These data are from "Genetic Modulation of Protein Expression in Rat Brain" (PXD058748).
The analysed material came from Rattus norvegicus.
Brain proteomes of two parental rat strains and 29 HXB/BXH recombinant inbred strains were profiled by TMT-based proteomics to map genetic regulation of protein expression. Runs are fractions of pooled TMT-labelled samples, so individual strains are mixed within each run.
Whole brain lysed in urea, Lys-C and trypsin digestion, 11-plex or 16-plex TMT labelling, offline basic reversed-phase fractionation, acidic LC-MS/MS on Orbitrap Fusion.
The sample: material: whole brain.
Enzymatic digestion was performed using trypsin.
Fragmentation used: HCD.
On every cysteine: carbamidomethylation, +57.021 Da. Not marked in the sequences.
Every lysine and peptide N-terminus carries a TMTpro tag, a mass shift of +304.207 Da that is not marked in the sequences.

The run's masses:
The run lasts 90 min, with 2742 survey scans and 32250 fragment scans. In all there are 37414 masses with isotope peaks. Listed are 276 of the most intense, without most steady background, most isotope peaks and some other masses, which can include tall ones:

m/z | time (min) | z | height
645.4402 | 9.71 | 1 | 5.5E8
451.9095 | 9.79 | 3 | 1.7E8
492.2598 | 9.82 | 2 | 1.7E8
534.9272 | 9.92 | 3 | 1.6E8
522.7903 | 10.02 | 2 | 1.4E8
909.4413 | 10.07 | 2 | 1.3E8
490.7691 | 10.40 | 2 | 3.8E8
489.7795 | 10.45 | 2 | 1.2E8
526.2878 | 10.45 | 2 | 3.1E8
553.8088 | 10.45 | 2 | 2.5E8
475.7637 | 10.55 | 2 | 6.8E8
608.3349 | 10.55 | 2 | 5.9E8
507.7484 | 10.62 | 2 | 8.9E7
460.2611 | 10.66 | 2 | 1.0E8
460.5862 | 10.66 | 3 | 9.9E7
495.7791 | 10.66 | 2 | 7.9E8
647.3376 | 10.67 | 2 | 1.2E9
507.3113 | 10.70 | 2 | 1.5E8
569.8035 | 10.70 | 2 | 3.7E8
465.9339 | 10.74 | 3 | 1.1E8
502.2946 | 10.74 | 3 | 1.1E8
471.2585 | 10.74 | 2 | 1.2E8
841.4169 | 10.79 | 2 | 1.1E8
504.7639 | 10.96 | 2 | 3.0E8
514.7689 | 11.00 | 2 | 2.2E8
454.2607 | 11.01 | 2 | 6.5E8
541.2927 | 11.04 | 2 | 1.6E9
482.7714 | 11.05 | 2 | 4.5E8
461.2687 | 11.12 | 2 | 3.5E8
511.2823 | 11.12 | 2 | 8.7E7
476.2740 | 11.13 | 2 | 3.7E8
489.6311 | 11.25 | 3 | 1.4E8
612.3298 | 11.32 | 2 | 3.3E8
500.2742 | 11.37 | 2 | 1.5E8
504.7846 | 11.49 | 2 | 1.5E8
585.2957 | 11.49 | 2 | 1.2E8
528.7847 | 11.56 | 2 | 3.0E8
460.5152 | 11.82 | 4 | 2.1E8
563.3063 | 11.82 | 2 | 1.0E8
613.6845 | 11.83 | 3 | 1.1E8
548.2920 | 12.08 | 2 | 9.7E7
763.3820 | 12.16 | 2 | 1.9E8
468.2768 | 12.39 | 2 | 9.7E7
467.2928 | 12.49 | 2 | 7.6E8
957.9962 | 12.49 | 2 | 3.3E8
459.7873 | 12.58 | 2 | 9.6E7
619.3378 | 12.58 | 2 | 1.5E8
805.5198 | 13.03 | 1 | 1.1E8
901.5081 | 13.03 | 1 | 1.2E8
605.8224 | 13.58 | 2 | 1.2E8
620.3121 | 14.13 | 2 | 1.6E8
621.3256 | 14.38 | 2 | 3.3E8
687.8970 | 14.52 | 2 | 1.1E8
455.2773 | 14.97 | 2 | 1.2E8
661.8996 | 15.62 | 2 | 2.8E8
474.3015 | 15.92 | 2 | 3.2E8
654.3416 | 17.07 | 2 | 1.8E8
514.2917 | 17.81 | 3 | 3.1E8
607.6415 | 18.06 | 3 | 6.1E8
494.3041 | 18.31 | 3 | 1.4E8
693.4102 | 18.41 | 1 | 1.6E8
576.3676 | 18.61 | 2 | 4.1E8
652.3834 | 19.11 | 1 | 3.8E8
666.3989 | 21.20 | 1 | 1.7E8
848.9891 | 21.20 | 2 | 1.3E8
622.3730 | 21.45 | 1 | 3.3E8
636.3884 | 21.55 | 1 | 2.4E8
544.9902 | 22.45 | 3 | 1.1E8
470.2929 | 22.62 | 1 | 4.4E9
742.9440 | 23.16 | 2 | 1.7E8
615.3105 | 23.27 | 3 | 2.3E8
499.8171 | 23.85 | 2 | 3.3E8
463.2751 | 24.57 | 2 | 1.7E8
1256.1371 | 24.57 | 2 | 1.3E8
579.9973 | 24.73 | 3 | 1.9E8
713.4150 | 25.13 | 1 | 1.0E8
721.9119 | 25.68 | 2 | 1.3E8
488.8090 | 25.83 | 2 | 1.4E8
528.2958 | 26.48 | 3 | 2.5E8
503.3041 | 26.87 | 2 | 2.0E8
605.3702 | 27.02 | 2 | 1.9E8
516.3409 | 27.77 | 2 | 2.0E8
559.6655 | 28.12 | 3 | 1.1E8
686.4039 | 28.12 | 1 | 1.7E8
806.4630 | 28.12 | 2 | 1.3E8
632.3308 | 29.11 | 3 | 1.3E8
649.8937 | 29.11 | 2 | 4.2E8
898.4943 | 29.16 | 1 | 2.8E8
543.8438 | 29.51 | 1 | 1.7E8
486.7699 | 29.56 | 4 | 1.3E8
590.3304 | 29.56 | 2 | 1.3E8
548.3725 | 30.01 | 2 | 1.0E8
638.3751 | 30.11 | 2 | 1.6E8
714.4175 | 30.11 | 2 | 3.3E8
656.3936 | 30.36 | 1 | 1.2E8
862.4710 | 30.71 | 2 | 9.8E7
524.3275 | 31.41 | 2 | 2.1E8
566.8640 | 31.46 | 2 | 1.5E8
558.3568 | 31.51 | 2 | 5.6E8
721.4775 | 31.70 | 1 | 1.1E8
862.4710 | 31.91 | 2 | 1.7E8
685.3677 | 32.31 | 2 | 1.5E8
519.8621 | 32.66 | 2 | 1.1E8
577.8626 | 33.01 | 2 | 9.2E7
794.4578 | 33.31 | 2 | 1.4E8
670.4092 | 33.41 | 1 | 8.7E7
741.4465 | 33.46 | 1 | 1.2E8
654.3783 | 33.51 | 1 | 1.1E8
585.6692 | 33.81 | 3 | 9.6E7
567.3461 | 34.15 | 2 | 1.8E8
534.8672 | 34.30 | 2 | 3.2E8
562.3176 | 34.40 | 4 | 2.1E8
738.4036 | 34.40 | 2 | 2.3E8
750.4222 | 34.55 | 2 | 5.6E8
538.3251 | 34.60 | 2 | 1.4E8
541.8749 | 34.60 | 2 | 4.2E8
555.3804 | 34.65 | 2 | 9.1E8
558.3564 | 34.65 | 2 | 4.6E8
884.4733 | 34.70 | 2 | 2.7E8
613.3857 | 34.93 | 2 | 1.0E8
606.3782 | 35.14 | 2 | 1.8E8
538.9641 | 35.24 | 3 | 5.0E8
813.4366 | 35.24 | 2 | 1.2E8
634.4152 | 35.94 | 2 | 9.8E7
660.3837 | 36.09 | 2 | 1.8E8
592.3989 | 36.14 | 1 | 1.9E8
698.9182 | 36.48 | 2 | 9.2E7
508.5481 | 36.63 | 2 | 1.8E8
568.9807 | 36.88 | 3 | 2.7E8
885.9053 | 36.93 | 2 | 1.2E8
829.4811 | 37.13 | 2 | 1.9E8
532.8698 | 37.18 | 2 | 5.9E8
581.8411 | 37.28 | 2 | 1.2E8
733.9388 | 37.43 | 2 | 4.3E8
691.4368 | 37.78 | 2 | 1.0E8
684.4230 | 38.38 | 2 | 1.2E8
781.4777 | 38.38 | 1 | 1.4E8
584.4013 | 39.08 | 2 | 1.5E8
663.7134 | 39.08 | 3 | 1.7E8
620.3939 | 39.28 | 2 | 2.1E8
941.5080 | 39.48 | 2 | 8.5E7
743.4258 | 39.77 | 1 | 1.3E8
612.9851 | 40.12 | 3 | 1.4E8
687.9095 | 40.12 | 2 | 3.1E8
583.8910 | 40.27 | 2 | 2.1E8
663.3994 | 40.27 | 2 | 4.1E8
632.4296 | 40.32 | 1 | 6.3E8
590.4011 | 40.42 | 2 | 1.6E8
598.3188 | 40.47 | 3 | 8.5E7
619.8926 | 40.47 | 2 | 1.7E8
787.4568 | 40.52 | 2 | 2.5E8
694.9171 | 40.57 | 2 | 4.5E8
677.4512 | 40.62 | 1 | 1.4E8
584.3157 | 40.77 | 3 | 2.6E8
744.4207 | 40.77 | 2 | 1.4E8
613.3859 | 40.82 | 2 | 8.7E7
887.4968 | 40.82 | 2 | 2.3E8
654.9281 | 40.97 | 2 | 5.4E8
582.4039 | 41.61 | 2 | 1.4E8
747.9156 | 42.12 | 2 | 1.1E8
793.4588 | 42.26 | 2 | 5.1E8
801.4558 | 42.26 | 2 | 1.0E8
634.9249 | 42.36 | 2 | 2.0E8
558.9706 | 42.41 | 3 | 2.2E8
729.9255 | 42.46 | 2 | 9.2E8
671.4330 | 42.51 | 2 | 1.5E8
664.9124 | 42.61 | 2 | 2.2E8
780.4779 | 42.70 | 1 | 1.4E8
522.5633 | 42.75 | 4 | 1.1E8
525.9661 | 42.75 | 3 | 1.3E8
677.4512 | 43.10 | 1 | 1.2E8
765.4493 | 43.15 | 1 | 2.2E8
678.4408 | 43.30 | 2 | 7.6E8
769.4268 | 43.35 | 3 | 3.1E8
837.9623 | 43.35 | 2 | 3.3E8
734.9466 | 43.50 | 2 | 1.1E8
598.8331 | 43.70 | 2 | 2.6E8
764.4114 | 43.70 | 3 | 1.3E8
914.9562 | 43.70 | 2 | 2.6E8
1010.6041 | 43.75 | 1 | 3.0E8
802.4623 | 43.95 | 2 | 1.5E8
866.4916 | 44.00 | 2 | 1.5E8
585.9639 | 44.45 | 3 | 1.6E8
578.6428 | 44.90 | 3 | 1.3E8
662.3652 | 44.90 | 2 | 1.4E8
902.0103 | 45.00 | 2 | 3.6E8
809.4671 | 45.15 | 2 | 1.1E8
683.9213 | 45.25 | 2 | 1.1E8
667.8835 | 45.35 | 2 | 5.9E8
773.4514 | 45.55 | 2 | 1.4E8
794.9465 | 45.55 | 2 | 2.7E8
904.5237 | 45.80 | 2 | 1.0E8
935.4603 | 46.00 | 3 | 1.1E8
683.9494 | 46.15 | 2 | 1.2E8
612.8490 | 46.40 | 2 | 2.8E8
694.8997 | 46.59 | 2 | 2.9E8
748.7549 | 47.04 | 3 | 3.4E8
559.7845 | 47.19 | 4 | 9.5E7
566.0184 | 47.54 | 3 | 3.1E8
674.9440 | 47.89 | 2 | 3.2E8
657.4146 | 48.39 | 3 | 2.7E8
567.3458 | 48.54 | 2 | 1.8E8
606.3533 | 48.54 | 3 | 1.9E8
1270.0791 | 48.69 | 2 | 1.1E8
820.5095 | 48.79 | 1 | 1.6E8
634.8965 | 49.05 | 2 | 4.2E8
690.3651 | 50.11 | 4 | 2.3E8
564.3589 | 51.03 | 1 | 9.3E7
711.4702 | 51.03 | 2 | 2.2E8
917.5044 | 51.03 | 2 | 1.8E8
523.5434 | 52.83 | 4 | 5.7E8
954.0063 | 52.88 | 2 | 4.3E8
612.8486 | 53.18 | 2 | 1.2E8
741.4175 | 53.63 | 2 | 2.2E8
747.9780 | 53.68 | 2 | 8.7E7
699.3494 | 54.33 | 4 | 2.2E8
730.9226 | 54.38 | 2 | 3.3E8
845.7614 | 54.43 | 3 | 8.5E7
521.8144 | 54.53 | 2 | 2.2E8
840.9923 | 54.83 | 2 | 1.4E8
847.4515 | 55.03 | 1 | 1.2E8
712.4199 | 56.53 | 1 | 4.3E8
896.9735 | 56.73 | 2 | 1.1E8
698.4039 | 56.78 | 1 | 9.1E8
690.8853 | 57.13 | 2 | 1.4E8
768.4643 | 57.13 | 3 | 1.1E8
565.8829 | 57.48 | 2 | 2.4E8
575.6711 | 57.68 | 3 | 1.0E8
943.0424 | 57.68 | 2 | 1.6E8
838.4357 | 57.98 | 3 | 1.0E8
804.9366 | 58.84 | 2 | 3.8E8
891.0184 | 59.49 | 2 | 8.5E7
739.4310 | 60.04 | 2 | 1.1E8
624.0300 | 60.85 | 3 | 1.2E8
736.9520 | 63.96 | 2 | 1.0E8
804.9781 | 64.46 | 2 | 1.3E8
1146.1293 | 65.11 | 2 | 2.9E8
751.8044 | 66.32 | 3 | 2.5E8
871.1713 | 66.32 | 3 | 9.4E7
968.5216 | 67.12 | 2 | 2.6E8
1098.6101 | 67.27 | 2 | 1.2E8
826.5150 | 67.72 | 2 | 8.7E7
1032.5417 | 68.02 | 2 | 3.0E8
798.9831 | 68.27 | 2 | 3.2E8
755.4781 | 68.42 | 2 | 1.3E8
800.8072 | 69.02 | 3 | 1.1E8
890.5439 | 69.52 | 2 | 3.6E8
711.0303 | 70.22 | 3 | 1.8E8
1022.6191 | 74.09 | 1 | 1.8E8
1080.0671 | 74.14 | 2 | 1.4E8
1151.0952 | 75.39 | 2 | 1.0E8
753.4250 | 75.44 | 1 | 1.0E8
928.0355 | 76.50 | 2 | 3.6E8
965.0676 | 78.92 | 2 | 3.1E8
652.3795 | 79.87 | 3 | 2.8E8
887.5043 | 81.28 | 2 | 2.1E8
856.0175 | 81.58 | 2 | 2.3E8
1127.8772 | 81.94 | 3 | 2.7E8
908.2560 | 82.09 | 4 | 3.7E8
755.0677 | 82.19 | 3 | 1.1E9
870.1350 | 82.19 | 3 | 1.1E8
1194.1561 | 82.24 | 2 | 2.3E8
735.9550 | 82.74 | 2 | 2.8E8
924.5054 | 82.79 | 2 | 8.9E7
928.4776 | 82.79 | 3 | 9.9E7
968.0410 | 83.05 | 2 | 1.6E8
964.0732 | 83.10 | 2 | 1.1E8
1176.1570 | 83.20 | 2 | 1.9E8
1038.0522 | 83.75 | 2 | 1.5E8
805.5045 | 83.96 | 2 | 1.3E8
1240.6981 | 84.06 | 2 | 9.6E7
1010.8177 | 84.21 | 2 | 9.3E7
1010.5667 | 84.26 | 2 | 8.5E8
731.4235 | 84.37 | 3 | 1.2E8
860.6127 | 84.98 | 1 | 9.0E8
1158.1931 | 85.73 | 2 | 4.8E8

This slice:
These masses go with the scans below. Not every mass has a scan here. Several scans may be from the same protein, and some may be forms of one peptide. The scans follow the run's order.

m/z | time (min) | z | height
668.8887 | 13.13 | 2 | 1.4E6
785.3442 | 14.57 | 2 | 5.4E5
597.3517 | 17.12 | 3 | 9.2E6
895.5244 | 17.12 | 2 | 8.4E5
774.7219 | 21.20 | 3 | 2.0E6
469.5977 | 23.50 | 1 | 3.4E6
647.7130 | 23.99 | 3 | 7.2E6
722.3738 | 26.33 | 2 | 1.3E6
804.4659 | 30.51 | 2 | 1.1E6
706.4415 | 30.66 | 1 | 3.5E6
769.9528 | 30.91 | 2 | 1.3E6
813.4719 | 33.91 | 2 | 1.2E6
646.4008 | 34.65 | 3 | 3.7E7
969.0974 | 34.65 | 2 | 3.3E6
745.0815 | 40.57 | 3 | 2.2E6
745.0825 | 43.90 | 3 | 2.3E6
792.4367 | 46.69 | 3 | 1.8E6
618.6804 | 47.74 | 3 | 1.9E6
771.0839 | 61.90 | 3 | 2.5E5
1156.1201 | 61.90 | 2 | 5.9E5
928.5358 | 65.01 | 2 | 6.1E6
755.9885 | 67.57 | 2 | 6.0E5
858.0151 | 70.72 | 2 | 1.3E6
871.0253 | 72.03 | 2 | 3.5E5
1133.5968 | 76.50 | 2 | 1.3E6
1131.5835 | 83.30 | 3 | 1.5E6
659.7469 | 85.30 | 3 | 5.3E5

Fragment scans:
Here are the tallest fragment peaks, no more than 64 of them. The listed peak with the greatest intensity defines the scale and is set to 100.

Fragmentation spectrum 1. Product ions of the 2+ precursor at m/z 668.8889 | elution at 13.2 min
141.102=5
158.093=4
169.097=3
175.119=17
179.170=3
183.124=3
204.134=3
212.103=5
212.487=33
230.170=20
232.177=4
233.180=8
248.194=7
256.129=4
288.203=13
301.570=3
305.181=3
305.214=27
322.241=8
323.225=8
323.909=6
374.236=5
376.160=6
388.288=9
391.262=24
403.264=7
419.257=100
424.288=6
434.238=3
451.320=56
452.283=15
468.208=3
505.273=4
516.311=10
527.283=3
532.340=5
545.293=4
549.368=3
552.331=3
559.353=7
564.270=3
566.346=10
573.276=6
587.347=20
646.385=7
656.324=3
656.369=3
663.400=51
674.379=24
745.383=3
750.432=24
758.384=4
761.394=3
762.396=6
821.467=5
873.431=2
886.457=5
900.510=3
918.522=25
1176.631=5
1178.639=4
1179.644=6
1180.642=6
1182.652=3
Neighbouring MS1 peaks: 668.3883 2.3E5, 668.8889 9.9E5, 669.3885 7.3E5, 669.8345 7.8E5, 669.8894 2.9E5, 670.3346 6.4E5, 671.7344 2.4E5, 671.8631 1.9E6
Match: NPASPDK
Probability: 0.99
Peak assignments:
  141.102 internal PA-CO
  169.097 internal PA
  256.129 internal PAS
  305.214 tag ion
  391.262 a1
  419.257 b1
  451.320 y1
  468.208 internal PASPD
  516.311 b2
  559.353 a3
  566.346 y2
  587.347 b3
  646.385 a4
  656.369 b4-H2O
  663.400 y3
  674.379 b4
  750.432 y4
  821.467 y5
  886.457 b6
  900.510 y6-H2O
  918.522 y6

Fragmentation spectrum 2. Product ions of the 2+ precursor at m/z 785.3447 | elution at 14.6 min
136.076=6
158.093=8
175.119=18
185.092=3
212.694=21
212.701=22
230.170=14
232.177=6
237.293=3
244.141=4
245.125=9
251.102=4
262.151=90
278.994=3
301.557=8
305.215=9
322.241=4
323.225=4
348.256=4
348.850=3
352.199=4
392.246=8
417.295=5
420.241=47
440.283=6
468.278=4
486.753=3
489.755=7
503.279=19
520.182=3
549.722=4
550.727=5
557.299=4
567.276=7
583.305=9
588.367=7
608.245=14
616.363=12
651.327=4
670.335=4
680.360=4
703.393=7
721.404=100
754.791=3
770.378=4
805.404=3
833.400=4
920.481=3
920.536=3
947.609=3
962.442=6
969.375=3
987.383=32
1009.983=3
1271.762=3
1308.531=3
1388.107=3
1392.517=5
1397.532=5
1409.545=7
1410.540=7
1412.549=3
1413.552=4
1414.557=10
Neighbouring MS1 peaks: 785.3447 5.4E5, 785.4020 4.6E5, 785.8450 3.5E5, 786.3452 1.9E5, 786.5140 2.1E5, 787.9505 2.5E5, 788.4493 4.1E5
Match: YDSYEACDSR
Probability: 0.99
Peak assignments:
  136.076 immonium Y
  158.093 y1-NH3
  175.119 y1
  244.141 y2-H2O
  245.125 y2-NH3
  262.151 y2
  305.215 tag ion
  440.283 a1
  468.278 b1
  520.182 y4-NH3
  583.305 b2
  608.245 y5
  670.335 b3
  805.404 a4
  833.400 b4
  962.442 b5
  969.375 y8-H2O
  987.383 y8
  1308.531 b8

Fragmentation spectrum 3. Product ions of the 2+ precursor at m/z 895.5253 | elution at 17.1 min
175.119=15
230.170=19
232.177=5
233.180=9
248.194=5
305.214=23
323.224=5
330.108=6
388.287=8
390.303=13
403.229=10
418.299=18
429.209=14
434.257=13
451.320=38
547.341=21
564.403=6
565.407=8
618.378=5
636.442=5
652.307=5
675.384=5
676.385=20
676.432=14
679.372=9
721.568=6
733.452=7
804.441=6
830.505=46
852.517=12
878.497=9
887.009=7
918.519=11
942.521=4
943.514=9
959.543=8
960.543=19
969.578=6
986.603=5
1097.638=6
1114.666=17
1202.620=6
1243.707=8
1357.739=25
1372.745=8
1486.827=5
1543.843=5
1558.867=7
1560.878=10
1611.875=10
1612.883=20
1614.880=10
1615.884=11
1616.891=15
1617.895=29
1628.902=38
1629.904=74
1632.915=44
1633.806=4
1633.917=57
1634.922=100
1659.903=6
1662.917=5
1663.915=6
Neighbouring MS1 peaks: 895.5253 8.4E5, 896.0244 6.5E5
Match: LEEQRPGPQK
Probability: 0.99
Peak assignments:
  305.214 tag ion
  390.303 a1
  418.299 b1
  451.320 y1
  547.341 b2
  676.385 b3
  676.432 y3
  733.452 y4
  804.441 b4
  830.505 y5
  887.009 precursor-NH3 2+
  943.514 b5-NH3
  960.543 b5
  969.578 y6-NH3
  986.603 y6
  1097.638 y7-NH3
  1114.666 y7
  1243.707 y8
  1372.745 y9

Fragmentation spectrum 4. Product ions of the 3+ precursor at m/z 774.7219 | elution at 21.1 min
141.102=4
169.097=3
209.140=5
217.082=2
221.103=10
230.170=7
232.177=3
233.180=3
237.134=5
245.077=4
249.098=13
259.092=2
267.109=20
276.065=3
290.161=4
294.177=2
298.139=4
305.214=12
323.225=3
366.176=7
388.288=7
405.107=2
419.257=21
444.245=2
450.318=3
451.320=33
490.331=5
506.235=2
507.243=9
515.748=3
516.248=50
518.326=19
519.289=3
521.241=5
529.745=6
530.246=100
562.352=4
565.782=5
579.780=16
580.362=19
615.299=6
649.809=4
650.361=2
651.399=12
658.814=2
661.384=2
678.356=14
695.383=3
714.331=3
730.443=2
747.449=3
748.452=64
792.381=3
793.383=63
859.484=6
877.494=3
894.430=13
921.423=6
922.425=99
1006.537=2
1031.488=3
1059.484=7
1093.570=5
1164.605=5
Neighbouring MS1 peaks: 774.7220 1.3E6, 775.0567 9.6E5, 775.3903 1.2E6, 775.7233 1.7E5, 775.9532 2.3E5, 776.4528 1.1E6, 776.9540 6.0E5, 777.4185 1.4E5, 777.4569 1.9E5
Match: NVCDEHVASEEPAEK
Probability: 0.99
Peak assignments:
  141.102 internal PA-CO
  169.097 internal PA
  209.140 internal HV-CO
  217.082 internal SE
  237.134 internal HV
  245.077 internal DE
  249.098 internal EH-H2O
  259.092 internal EE
  267.109 internal EH
  276.065 internal CD
  298.139 internal EPA
  305.214 tag ion
  366.176 internal EHV
  405.107 internal CDE
  419.257 b1
  451.320 y1
  490.331 a2
  518.326 b2
  521.241 b6-H2O 2+
  530.246 b6 2+
  562.352 y2-H2O
  579.780 b7 2+
  580.362 y2
  615.299 b8 2+
  649.809 b9-H2O 2+
  650.361 a3
  651.399 y3
  658.814 b9 2+
  678.356 b3
  714.331 b10-H2O 2+
  730.443 y4-H2O
  748.452 y4
  793.383 b4
  859.484 y5-H2O
  877.494 y5
  894.430 a5
  922.425 b5
  1006.537 y6
  1031.488 a6
  1059.484 b6
  1093.570 y7
  1164.605 y8

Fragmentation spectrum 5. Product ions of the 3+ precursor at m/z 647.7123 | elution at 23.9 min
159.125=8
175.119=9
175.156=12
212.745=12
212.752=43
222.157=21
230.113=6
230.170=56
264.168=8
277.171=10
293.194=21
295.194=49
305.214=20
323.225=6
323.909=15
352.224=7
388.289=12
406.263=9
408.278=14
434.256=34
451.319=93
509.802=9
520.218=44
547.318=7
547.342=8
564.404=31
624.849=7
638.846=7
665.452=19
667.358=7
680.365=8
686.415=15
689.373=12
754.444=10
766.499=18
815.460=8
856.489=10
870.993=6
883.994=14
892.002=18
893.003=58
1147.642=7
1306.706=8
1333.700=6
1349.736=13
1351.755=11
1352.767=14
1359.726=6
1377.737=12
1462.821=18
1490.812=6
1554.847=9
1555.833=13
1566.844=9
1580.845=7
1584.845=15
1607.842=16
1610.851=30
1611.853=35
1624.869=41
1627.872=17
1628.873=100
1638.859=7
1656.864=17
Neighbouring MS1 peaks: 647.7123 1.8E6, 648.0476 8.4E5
Match: ELRENTQTTIK
Probability: 0.99
Peak assignments:
  305.214 tag ion
  352.224 b3 2+
  406.263 a1
  434.256 b1
  451.319 y1
  547.342 b2
  564.404 y2
  638.846 b8 2+
  665.452 y3
  680.365 b9-H2O 2+
  686.415 b3-NH3
  689.373 b9 2+
  754.444 y10 2+
  766.499 y4
  815.460 b4-NH3
  1349.736 a9
  1359.726 b9-H2O
  1377.737 b9
  1462.821 a10
  1490.812 b10

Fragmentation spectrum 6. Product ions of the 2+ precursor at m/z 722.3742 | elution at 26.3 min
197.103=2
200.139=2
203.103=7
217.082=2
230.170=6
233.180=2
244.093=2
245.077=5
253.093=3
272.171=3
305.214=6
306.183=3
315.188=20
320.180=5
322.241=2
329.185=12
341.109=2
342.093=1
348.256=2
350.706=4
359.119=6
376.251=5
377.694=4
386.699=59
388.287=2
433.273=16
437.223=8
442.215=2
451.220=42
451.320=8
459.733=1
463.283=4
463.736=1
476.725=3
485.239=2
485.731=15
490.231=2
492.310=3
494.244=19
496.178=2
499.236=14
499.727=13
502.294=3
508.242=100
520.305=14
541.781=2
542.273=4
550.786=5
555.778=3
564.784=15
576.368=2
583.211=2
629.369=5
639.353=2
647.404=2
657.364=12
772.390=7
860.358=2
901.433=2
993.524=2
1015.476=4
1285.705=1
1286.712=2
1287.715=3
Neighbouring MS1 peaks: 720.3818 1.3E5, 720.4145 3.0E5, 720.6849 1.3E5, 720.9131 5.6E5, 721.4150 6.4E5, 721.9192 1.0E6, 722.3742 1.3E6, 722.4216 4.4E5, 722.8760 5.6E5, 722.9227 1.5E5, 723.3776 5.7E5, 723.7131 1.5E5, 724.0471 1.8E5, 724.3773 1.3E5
Match: QSHDENLISP
Probability: 0.99
Peak assignments:
  203.103 y2
  217.082 internal DE-CO
  244.093 internal EN
  245.077 internal DE
  253.093 internal HD
  305.214 tag ion
  341.109 internal DEN-H2O
  359.119 internal DEN
  433.273 b1
  442.215 b5-H2O 2+
  451.220 b5 2+
  492.310 a2
  496.178 internal HDEN
  499.236 b6-H2O 2+
  499.727 b6-NH3 2+
  502.294 b2-H2O
  508.242 b6 2+
  520.305 b2
  555.778 b7-H2O 2+
  564.784 b7 2+
  629.369 a3
  639.353 b3-H2O
  657.364 b3
  772.390 b4
  901.433 b5
  1015.476 b6

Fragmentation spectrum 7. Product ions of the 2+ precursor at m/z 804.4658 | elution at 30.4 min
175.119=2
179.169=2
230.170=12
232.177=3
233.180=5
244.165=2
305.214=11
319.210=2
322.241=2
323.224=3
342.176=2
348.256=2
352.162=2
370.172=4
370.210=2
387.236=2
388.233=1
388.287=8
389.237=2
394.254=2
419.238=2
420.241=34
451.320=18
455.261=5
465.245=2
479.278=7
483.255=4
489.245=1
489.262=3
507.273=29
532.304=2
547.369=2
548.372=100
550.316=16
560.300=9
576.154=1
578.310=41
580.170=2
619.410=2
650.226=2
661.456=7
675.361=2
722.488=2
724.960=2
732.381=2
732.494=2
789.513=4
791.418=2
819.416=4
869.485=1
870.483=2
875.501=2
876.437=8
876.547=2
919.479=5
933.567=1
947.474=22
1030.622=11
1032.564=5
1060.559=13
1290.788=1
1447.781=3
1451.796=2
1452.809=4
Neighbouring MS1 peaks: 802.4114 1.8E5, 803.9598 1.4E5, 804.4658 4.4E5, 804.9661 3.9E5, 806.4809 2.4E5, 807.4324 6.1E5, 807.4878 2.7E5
Match: DSAPGSGALPK
Probability: 0.99
Peak assignments:
  305.214 tag ion
  370.172 internal PGSGA
  420.241 b1
  451.320 y1
  479.278 a2
  483.255 internal PGSGAL
  489.262 b2-H2O
  507.273 b2
  548.372 y2
  550.316 a3
  560.300 b3-H2O
  578.310 b3
  661.456 y3
  675.361 b4
  732.381 b5
  732.494 y4
  789.513 y5
  791.418 a6
  819.416 b6
  876.437 b7
  876.547 y6
  919.479 a8
  933.567 y7
  947.474 b8
  1030.622 y8
  1032.564 a9
  1060.559 b9

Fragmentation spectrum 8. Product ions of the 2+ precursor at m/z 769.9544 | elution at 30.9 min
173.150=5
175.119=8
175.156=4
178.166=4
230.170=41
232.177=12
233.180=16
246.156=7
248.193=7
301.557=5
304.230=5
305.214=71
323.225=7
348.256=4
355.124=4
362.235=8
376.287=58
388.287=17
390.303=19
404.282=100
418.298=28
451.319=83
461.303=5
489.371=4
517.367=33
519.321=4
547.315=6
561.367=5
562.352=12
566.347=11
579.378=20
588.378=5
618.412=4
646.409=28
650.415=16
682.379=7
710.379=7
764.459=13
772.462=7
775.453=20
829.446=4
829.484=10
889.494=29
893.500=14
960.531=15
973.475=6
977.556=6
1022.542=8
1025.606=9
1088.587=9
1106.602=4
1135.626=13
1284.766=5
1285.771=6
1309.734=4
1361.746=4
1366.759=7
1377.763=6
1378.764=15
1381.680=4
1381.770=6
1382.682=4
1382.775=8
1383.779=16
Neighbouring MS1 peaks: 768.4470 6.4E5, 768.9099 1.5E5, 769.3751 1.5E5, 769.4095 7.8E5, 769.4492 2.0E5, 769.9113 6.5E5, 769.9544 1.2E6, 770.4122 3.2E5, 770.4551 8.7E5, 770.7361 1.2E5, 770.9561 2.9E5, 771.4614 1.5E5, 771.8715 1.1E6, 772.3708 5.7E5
Match: VLEENAQK
Probability: 0.99
Peak assignments:
  305.214 tag ion
  376.287 a1
  404.282 b1
  451.319 y1
  489.371 a2
  517.367 b2
  561.367 y2-H2O
  562.352 y2-NH3
  579.378 y2
  618.412 a3
  646.409 b3
  650.415 y3
  764.459 y4
  775.453 b4
  889.494 b5
  893.500 y5
  960.531 b6
  1022.542 y6
  1088.587 b7
  1135.626 y7

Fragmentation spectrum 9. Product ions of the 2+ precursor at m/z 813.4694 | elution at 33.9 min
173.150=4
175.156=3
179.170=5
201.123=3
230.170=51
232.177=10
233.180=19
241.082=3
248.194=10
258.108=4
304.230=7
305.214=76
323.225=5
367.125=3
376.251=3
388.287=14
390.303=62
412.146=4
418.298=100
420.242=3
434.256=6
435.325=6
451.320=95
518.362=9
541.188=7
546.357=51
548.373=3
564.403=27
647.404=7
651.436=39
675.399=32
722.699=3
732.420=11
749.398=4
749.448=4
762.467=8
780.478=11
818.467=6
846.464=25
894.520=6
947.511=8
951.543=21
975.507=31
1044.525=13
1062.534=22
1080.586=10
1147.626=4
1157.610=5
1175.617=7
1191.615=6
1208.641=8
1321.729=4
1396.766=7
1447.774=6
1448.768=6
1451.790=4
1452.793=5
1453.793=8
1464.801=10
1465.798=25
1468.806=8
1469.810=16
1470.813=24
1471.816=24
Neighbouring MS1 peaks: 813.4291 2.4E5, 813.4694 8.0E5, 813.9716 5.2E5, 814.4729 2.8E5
Match: LQEGNESLK
Probability: 0.99
Peak assignments:
  201.123 internal SL
  258.108 internal QE
  305.214 tag ion
  390.303 a1
  418.298 b1
  451.320 y1
  518.362 a2
  546.357 b2
  564.403 y2
  647.404 a3
  651.436 y3
  675.399 b3
  732.420 b4
  762.467 y4-H2O
  780.478 y4
  818.467 a5
  846.464 b5
  894.520 y5
  947.511 a6
  951.543 y6
  975.507 b6
  1044.525 b7-H2O
  1062.534 b7
  1080.586 y7
  1147.626 a8
  1157.610 b8-H2O
  1175.617 b8
  1191.615 y8-NH3
  1208.641 y8

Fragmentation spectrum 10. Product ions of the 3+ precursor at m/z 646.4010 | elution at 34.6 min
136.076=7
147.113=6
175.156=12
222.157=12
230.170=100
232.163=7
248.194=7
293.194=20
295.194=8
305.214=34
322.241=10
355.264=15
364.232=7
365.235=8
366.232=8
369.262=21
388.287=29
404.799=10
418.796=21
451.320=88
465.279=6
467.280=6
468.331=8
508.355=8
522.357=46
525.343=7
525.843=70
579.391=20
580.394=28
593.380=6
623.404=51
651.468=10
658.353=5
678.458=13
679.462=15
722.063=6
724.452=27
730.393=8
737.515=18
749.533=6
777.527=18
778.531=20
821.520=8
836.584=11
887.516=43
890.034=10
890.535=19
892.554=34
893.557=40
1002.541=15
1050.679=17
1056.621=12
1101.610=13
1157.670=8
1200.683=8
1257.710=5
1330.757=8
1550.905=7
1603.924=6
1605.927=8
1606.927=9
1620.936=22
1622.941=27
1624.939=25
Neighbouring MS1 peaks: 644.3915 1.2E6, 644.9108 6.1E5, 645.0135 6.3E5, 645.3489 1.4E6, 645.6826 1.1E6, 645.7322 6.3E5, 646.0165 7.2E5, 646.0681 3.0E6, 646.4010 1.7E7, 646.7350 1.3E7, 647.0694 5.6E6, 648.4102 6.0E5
Match: KVVDYTTAK
Probability: 0.99
Peak assignments:
  136.076 immonium Y
  305.214 tag ion
  369.262 b1 2+
  418.796 b2 2+
  451.320 y1
  468.331 b3 2+
  522.357 y2
  525.843 b4 2+
  623.404 y3
  724.452 y4
  737.515 b1
  836.584 b2
  887.516 y5
  1002.541 y6
  1050.679 b4
  1101.610 y7
  1200.683 y8

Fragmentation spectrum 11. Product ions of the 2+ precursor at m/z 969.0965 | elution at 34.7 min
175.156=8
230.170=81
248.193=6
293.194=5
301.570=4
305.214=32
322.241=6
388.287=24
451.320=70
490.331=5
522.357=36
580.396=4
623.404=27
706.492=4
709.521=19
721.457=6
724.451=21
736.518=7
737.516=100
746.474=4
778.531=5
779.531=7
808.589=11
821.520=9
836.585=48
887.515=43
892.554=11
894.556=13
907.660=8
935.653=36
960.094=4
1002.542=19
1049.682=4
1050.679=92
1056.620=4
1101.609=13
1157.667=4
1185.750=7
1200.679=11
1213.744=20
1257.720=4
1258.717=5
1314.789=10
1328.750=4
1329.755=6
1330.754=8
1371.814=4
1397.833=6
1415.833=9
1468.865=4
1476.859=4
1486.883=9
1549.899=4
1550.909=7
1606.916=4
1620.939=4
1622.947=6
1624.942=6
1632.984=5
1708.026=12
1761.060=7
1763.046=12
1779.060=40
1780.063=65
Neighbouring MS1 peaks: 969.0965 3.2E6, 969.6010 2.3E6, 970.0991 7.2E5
Same neutral mass as scan 10, in a different charge state and at about the same time. Recurring here: that scan's y1, y2, y3, y4, y5, y6, y7 and y8.
Match: KVVDYTTAK
Probability: 0.99
Peak assignments:
  305.214 tag ion
  451.320 y1
  522.357 y2
  623.404 y3
  709.521 a1
  724.451 y4
  737.516 b1
  808.589 a2
  836.585 b2
  887.515 y5
  907.660 a3
  935.653 b3
  960.094 precursor-H2O 2+
  1002.542 y6
  1050.679 b4
  1101.609 y7
  1185.750 a5
  1200.679 y8
  1213.744 b5
  1314.789 b6
  1397.833 b7-H2O
  1415.833 b7
  1468.865 b8-H2O
  1486.883 b8

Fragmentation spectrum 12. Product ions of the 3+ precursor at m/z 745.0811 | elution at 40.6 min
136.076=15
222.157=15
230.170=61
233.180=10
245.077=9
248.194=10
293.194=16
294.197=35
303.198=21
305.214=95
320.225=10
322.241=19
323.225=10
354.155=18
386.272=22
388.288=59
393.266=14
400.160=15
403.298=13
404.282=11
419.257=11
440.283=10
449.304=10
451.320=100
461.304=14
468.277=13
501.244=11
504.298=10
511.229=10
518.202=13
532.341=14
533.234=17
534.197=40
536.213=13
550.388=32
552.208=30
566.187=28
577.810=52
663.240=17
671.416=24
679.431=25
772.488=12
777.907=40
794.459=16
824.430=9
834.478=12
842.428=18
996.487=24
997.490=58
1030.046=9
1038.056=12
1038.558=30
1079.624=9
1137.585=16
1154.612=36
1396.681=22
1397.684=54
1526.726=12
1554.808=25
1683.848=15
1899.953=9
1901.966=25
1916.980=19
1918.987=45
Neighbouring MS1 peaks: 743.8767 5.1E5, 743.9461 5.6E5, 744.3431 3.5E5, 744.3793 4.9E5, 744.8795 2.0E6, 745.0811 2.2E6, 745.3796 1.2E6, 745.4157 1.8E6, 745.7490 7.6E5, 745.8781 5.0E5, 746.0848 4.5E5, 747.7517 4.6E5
Match: GGIRYSTDVSVDEVK
Probability: 0.99
Peak assignments:
  136.076 immonium Y
  305.214 tag ion
  419.257 b2
  451.320 y1
  532.341 b3
  550.388 y2
  577.810 b8 2+
  671.416 b4-NH3
  679.431 y3
  777.907 b12 2+
  794.459 y4
  834.478 b5-NH3
  842.428 b13 2+
  1079.624 y7
  1137.585 b8-NH3
  1154.612 b8
  1554.808 b12
  1683.848 b13

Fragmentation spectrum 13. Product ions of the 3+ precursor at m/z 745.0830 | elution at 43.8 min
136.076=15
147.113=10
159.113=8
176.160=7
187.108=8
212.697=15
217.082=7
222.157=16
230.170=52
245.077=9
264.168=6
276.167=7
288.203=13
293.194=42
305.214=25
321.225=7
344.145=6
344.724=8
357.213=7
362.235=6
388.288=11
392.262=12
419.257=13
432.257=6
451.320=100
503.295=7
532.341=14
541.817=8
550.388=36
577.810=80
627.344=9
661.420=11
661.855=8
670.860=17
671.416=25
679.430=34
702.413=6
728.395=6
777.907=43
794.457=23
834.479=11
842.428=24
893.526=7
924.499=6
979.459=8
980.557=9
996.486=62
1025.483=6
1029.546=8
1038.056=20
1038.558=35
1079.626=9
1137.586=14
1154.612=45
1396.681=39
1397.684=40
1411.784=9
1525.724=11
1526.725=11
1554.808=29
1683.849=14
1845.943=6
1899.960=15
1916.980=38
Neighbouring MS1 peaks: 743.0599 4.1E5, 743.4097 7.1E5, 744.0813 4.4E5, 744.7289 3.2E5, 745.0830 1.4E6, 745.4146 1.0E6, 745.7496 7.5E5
The same precursor as scan 12, but 3 min later. Recurring here: that scan's b12 2+, b13, b13 2+, y1, y2, y3, y4 and y7.
Match: GGIRYSTDVSVDEVK
Probability: 0.99
Peak assignments:
  136.076 immonium Y
  159.113 internal VS-CO
  187.108 internal VS
  217.082 internal TD
  245.077 internal DE
  305.214 tag ion
  344.145 internal VDE
  344.724 b4 2+
  362.235 b1
  419.257 b2
  451.320 y1
  532.341 b3
  550.388 y2
  577.810 b8 2+
  627.344 b9 2+
  661.420 y3-H2O
  661.855 b10-H2O 2+
  670.860 b10 2+
  671.416 b4-NH3
  679.430 y3
  777.907 b12 2+
  794.457 y4
  834.479 b5-NH3
  842.428 b13 2+
  893.526 y5
  980.557 y6
  1079.626 y7
  1137.586 b8-NH3
  1154.612 b8
  1554.808 b12
  1683.849 b13

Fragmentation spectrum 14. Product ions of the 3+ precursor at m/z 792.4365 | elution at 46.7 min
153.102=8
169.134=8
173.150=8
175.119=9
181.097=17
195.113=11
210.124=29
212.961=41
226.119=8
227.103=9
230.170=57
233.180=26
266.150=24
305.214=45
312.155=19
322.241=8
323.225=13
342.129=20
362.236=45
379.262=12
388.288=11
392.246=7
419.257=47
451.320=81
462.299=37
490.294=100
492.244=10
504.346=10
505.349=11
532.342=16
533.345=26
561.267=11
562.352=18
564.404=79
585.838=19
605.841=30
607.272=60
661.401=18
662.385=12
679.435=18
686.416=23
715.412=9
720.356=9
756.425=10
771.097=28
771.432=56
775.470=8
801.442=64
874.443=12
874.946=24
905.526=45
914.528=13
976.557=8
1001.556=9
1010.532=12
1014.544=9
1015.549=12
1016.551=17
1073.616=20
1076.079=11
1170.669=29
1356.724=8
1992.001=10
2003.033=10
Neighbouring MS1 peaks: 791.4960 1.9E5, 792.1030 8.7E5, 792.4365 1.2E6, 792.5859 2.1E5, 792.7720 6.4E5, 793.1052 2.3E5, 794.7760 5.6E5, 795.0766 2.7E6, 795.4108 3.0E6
Match: GQPVDLSGM[Oxidation]PPAPEDLK
Probability: 0.90
Peak assignments:
  195.113 internal PP
  226.119 internal QP
  227.103 internal PE
  266.150 internal PPA
  305.214 tag ion
  312.155 internal PVD
  342.129 internal PED
  362.236 b1
  451.320 y1
  462.299 a2
  490.294 b2
  492.244 internal PPAPE
  564.404 y2
  585.838 y8 2+
  607.272 internal PPAPED
  679.435 y3
  686.416 b4
  771.097 precursor-CH4SO 3+
  771.432 precursor-CH4SO 3+ isotope
  801.442 b5
  905.526 y5
  914.528 b6
  976.557 y6
  1001.556 b7
  1073.616 y7
  1170.669 y8
  1356.724 y10-H2O

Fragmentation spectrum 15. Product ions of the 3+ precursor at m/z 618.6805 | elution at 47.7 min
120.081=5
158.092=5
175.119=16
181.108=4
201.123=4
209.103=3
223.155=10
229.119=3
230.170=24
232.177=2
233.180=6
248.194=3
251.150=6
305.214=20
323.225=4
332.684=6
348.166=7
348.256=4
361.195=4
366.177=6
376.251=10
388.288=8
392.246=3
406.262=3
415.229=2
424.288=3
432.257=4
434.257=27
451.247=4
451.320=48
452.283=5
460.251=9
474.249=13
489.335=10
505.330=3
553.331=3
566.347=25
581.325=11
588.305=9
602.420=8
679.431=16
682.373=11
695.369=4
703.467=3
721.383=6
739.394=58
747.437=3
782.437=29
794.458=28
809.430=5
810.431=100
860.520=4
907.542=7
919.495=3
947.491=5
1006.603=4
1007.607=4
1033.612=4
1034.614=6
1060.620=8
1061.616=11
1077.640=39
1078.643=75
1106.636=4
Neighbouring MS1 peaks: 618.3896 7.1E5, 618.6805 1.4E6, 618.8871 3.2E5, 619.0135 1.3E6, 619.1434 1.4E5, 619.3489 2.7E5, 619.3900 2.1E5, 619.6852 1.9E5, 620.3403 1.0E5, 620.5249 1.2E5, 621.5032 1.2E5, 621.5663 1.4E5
Match: EFTGAHIDIDK
Probability: 0.99
Peak assignments:
  120.081 immonium F
  181.108 internal AH-CO
  201.123 internal ID-CO
  209.103 internal AH
  223.155 internal HI-CO
  229.119 internal ID
  251.150 internal HI
  305.214 tag ion
  366.177 internal HID
  406.262 a1
  434.257 b1
  451.320 y1
  474.249 b6 2+
  553.331 a2
  566.347 y2
  581.325 b2
  588.305 b8 2+
  679.431 y3
  682.373 b3
  721.383 b4-H2O
  739.394 b4
  782.437 a5
  794.458 y4
  810.431 b5
  907.542 y5
  919.495 a6
  947.491 b6

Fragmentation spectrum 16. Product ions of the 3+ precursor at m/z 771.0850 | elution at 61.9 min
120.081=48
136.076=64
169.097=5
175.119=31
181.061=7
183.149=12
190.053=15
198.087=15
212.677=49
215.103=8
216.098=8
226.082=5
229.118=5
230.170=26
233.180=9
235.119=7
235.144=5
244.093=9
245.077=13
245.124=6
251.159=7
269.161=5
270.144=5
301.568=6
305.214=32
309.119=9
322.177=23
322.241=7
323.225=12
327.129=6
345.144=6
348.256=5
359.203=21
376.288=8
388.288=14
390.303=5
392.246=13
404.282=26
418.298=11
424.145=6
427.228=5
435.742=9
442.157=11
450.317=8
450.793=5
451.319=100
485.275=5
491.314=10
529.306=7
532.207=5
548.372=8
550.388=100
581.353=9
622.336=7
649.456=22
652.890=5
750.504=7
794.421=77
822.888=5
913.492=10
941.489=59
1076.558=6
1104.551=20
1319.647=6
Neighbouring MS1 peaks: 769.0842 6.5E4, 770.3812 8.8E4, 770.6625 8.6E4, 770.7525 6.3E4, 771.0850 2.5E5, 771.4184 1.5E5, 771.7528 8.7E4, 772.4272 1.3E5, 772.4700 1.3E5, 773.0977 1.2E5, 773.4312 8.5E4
Match: VSTSDFYVDENTVVK
Probability: 0.99
Peak assignments:
  120.081 immonium F
  136.076 immonium Y
  198.087 internal NT-H2O
  215.103 internal VD
  216.098 internal NT
  226.082 internal EN-H2O
  244.093 internal EN
  245.077 internal DE
  305.214 tag ion
  376.288 a1
  404.282 b1
  451.319 y1
  491.314 b2
  550.388 y2
  649.456 y3
  750.504 y4
  794.421 b5
  913.492 a6
  941.489 b6
  1076.558 a7
  1104.551 b7

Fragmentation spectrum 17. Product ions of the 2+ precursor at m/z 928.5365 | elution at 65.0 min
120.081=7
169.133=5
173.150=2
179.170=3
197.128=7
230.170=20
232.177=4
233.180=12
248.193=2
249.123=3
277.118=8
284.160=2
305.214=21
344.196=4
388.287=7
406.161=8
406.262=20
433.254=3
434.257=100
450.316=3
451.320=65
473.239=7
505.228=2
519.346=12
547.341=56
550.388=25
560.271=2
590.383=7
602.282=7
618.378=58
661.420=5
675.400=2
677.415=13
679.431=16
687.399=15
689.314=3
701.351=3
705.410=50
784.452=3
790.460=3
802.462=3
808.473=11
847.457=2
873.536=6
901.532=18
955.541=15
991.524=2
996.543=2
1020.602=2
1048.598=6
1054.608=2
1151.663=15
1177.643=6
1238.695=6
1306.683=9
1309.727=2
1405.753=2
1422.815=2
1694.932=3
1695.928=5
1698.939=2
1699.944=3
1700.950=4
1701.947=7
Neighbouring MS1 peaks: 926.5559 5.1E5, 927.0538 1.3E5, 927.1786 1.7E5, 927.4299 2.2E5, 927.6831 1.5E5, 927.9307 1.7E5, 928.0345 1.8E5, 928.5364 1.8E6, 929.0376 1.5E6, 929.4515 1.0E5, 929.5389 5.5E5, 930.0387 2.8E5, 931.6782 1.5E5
Match: ELASPVFEEVK
Probability: 0.99
Peak assignments:
  120.081 immonium F
  169.133 internal PV-CO
  197.128 internal PV
  249.123 internal FE-CO
  277.118 internal FE
  284.160 internal SPV
  305.214 tag ion
  344.196 internal PVF
  406.161 internal FEE
  406.262 a1
  434.257 b1
  451.320 y1
  473.239 internal PVFE
  505.228 internal VFEE
  519.346 a2
  547.341 b2
  550.388 y2
  590.383 a3
  602.282 internal PVFEE
  618.378 b3
  661.420 y3-H2O
  677.415 a4
  679.431 y3
  687.399 b4-H2O
  701.351 internal PVFEEV
  705.410 b4
  784.452 b5-H2O
  790.460 y4-H2O
  802.462 b5
  808.473 y4
  873.536 a6
  901.532 b6
  955.541 y5
  1020.602 a7
  1048.598 b7
  1054.608 y6
  1151.663 y7
  1177.643 b8
  1238.695 y8
  1306.683 b9
  1309.727 y9
  1405.753 b10
  1422.815 y10

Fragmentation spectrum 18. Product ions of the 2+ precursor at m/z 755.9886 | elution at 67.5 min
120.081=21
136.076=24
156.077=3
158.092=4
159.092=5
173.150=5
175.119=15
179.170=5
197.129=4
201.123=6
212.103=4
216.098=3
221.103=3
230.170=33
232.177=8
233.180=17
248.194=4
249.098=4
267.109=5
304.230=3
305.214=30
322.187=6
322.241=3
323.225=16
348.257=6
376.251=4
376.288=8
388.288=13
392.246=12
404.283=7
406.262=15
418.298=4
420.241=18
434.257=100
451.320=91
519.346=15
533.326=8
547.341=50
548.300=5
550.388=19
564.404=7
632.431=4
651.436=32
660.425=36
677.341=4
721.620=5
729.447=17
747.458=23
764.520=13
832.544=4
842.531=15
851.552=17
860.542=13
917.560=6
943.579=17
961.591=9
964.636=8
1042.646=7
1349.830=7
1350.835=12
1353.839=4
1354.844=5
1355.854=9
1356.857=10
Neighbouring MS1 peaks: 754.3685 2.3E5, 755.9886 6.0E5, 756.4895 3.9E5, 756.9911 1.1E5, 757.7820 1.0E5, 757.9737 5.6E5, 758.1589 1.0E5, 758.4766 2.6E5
Match: EILSLTVK
Probability: 0.99
Peak assignments:
  201.123 internal LS
  305.214 tag ion
  406.262 a1
  434.257 b1
  451.320 y1
  519.346 a2
  547.341 b2
  550.388 y2
  632.431 a3
  651.436 y3
  660.425 b3
  729.447 b4-H2O
  747.458 b4
  764.520 y4
  832.544 a5
  842.531 b5-H2O
  851.552 y5
  860.542 b5
  943.579 b6-H2O
  961.591 b6
  964.636 y6
  1042.646 b7-H2O

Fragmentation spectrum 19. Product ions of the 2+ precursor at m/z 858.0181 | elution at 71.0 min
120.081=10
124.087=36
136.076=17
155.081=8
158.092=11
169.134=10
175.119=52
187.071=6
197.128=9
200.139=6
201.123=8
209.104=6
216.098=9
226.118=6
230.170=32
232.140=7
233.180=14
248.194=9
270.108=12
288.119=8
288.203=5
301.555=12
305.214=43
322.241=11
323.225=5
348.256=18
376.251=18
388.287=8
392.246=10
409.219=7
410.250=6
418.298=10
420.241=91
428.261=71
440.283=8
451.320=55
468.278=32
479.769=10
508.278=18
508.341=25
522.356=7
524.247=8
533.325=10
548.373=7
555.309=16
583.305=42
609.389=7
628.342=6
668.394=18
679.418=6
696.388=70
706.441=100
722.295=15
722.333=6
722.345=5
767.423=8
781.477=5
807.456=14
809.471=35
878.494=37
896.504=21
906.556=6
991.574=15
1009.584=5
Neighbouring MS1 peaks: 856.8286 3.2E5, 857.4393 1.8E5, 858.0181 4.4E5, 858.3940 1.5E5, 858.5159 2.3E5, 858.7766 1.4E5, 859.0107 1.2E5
Match: DYLLSLPTGK
Probability: 0.99
Peak assignments:
  136.076 immonium Y
  201.123 internal LS
  305.214 tag ion
  392.246 a1
  420.241 b1
  451.320 y1
  508.341 y2
  555.309 a2
  583.305 b2
  609.389 y3
  668.394 a3
  696.388 b3
  706.441 y4
  781.477 a4
  809.471 b4
  878.494 b5-H2O
  896.504 b5
  906.556 y6
  991.574 b6-H2O
  1009.584 b6

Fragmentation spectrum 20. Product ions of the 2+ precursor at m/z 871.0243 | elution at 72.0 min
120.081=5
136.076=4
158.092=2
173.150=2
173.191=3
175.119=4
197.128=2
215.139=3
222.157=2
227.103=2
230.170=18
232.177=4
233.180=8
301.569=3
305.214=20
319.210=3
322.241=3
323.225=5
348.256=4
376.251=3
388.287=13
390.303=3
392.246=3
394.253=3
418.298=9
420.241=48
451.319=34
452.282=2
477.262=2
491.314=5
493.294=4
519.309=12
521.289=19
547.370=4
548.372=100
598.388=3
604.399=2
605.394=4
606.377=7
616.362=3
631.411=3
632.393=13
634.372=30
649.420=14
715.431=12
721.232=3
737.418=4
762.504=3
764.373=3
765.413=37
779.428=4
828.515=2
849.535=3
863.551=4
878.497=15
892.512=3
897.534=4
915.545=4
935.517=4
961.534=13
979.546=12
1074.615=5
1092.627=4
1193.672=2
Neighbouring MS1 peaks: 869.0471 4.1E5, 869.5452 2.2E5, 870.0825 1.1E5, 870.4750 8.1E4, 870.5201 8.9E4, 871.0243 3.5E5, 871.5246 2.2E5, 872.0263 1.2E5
Match: DVLM[Oxidation]ISLTPK
Probability: 0.99
Peak assignments:
  197.128 internal LT-H2O
  215.139 internal LT
  305.214 tag ion
  392.246 a1
  420.241 b1
  451.319 y1
  491.314 a2
  519.309 b2
  548.372 y2
  604.399 a3
  631.411 y3-H2O
  632.393 b3
  649.420 y3
  715.431 b4-CH4SO
  762.504 y4
  779.428 b4
  828.515 b5-CH4SO
  849.535 y5
  892.512 b5
  915.545 b6-CH4SO
  961.534 b6-H2O
  979.546 b6
  1074.615 b7-H2O
  1092.627 b7
  1193.672 b8

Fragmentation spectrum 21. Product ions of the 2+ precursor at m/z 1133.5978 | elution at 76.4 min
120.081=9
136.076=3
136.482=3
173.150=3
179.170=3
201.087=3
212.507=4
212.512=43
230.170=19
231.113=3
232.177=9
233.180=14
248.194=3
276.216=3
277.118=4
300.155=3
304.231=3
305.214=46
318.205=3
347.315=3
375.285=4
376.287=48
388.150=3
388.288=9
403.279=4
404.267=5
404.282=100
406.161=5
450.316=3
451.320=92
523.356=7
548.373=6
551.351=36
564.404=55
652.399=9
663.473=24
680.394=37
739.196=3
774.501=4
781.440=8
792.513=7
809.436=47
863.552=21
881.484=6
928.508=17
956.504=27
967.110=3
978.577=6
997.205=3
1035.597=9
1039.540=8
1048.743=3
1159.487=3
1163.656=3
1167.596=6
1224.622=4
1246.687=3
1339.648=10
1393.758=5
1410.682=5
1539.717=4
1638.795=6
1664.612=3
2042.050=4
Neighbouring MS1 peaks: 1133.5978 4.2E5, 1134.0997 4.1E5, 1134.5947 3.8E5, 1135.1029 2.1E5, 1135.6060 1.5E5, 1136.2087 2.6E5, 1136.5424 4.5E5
Match: VFEEFM[Oxidation]QGDAEVLK
Probability: 0.99
Peak assignments:
  120.081 immonium F
  201.087 internal AE
  277.118 internal FE
  300.155 internal AEV
  305.214 tag ion
  376.287 a1
  388.150 internal FEE-H2O
  404.282 b1
  406.161 internal FEE
  451.320 y1
  523.356 a2
  551.351 b2
  564.404 y2
  652.399 a3
  663.473 y3
  680.394 b3
  774.501 y4-H2O
  781.440 a4
  792.513 y4
  809.436 b4
  863.552 y5
  928.508 a5
  956.504 b5
  978.577 y6
  1035.597 y7
  1039.540 b6-CH4SO
  1163.656 y8
  1167.596 b7-CH4SO
  1224.622 b8-CH4SO
  1246.687 y9-CH4SO
  1339.648 b9-CH4SO
  1393.758 y10-CH4SO
  1410.682 b10-CH4SO
  1539.717 b11-CH4SO
  1638.795 b12-CH4SO

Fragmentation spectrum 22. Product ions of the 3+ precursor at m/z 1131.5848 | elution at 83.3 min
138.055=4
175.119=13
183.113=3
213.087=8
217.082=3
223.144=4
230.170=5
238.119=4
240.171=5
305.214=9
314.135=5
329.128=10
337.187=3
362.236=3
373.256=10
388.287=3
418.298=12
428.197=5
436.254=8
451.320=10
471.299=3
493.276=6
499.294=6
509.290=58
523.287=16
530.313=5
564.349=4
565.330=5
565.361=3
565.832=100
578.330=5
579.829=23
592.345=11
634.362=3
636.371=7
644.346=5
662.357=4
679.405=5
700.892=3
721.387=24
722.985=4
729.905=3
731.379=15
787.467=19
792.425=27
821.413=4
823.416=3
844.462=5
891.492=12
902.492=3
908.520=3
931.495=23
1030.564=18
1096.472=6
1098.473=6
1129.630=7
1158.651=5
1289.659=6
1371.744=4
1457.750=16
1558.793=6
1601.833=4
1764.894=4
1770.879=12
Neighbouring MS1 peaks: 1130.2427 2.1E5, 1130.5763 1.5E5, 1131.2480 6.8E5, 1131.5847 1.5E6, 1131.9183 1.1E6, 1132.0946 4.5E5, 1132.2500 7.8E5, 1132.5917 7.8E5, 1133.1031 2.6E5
Match: MGVEAVM[Oxidation]ALLEGTPDTPACVVSLSGNQAVR
Probability: 0.90
Peak assignments:
  175.119 y1
  305.214 tag ion
  314.135 internal TPD
  329.128 internal PAC
  428.197 internal PACV
  436.254 b1
  493.276 b2
  564.349 a3
  592.345 b3
  644.346 y6
  721.387 b4
  731.379 y7
  792.425 b5
  844.462 y8
  891.492 b6
  931.495 y9
  1030.564 y10
  1129.630 y11
  1158.651 b9-CH4SO
  1289.659 y12
  1457.750 y14
  1558.793 y15
  1770.879 y17
Probably co-isolated: GHYTEGAELVDSVLDVVR, 2+, precursor 1132.10. Ions: y3 373.256, b2 499.294, b3 662.357, y7 787.467, y8 902.492, y13 1371.744, y15 1601.833, y16 1764.894

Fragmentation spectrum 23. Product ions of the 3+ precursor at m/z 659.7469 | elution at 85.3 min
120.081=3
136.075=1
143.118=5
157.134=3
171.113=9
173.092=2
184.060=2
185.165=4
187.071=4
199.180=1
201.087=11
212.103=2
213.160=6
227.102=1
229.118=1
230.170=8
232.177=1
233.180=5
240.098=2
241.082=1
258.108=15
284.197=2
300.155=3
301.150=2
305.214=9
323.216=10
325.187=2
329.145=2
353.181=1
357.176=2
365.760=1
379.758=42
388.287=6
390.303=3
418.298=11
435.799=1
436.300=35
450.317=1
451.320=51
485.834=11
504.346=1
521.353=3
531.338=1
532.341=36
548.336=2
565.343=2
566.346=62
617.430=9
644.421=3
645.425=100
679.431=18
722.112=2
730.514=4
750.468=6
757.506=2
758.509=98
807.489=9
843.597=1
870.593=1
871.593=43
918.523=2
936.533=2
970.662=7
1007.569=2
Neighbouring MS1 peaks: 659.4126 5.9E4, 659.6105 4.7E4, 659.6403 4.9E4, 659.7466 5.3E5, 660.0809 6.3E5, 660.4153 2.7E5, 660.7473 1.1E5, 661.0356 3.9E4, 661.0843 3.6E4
Match: LNIIIVAEGAIDK
Probability: 0.99
Peak assignments:
  143.118 internal VA-CO
  171.113 internal VA
  173.092 internal AE-CO
  185.165 internal IV-CO
  187.071 internal EG
  201.087 internal AE
  213.160 internal IV
  229.118 internal ID
  240.098 internal AEG-H2O
  258.108 internal AEG
  284.197 internal IVA
  300.155 internal VAE
  305.214 tag ion
  329.145 internal AEGA
  357.176 internal VAEG
  390.303 a1
  418.298 b1
  451.320 y1
  504.346 a2
  532.341 b2
  548.336 y2-H2O
  566.346 y2
  617.430 a3
  645.425 b3
  679.431 y3
  730.514 a4
  750.468 y4
  758.509 b4
  807.489 y5
  843.597 a5
  871.593 b5
  918.523 y6-H2O
  936.533 y6
  970.662 b6
  1007.569 y7

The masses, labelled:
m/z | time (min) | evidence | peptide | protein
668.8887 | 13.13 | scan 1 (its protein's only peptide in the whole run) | NPASPDK | Timmdc1 (rests on one peptide)
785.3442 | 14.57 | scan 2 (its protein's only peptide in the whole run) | YDSYEACDSR | Akap8l (rests on one peptide)
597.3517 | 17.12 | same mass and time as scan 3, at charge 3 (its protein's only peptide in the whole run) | LEEQRPGPQK | Rap1gap2 (rests on one peptide)
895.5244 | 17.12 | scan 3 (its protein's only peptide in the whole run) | LEEQRPGPQK | Rap1gap2 (rests on one peptide)
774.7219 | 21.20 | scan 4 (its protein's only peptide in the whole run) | NVCDEHVASEEPAEK | Clcn6 (rests on one peptide)
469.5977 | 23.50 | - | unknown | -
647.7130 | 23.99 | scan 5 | ELRENTQTTIK | Hnrnpk
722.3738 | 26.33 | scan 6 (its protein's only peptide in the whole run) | QSHDENLISP | Nubp1 (rests on one peptide)
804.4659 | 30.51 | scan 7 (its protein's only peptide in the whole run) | DSAPGSGALPK | Scaf1 (rests on one peptide)
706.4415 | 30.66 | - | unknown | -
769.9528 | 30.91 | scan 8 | VLEENAQK | Vps39
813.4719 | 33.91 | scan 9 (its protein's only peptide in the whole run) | LQEGNESLK | Stat2 (rests on one peptide)
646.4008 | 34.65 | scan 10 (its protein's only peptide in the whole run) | KVVDYTTAK | Rab1A (rests on one peptide)
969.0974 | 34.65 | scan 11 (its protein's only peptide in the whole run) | KVVDYTTAK | Rab1A (rests on one peptide)
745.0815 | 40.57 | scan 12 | GGIRYSTDVSVDEVK | Glud1
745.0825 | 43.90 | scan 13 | GGIRYSTDVSVDEVK | Glud1
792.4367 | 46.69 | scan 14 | GQPVDLSGM[Oxidation]PPAPEDLK | Cc2d1b
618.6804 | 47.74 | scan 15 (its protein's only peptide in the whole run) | EFTGAHIDIDK | Ankrd17 (rests on one peptide)
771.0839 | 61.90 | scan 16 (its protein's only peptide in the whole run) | VSTSDFYVDENTVVK | Serpina4 (rests on one peptide)
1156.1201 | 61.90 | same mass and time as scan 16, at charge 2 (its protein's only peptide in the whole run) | VSTSDFYVDENTVVK | Serpina4 (rests on one peptide)
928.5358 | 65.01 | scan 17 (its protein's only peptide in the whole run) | ELASPVFEEVK | Wars2 (rests on one peptide)
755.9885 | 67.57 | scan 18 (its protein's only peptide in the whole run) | EILSLTVK | Traf6 (rests on one peptide)
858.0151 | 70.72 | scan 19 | DYLLSLPTGK | Vps39
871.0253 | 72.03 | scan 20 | DVLM[Oxidation]ISLTPK | -
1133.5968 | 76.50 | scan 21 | VFEEFM[Oxidation]QGDAEVLK | Itpka
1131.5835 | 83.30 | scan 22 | MGVEAVM[Oxidation]ALLEGTPDTPACVVSLSGNQAVR | Pfkm
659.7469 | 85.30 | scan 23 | LNIIIVAEGAIDK | Pfkm

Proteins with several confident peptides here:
- Scans 8 and 19: 2 peptides of VPS39 subunit of HOPS complex (Vps39, A0A0G2KA50). These scans cover residues 634-643 and 805-812 of its 884 residues.
- Scans 22 and 23: 2 peptides of ATP-dependent 6-phosphofructokinase (Pfkm, A0A0G2KBC7). These scans cover residues 328-340 and 387-416 of its 851 residues.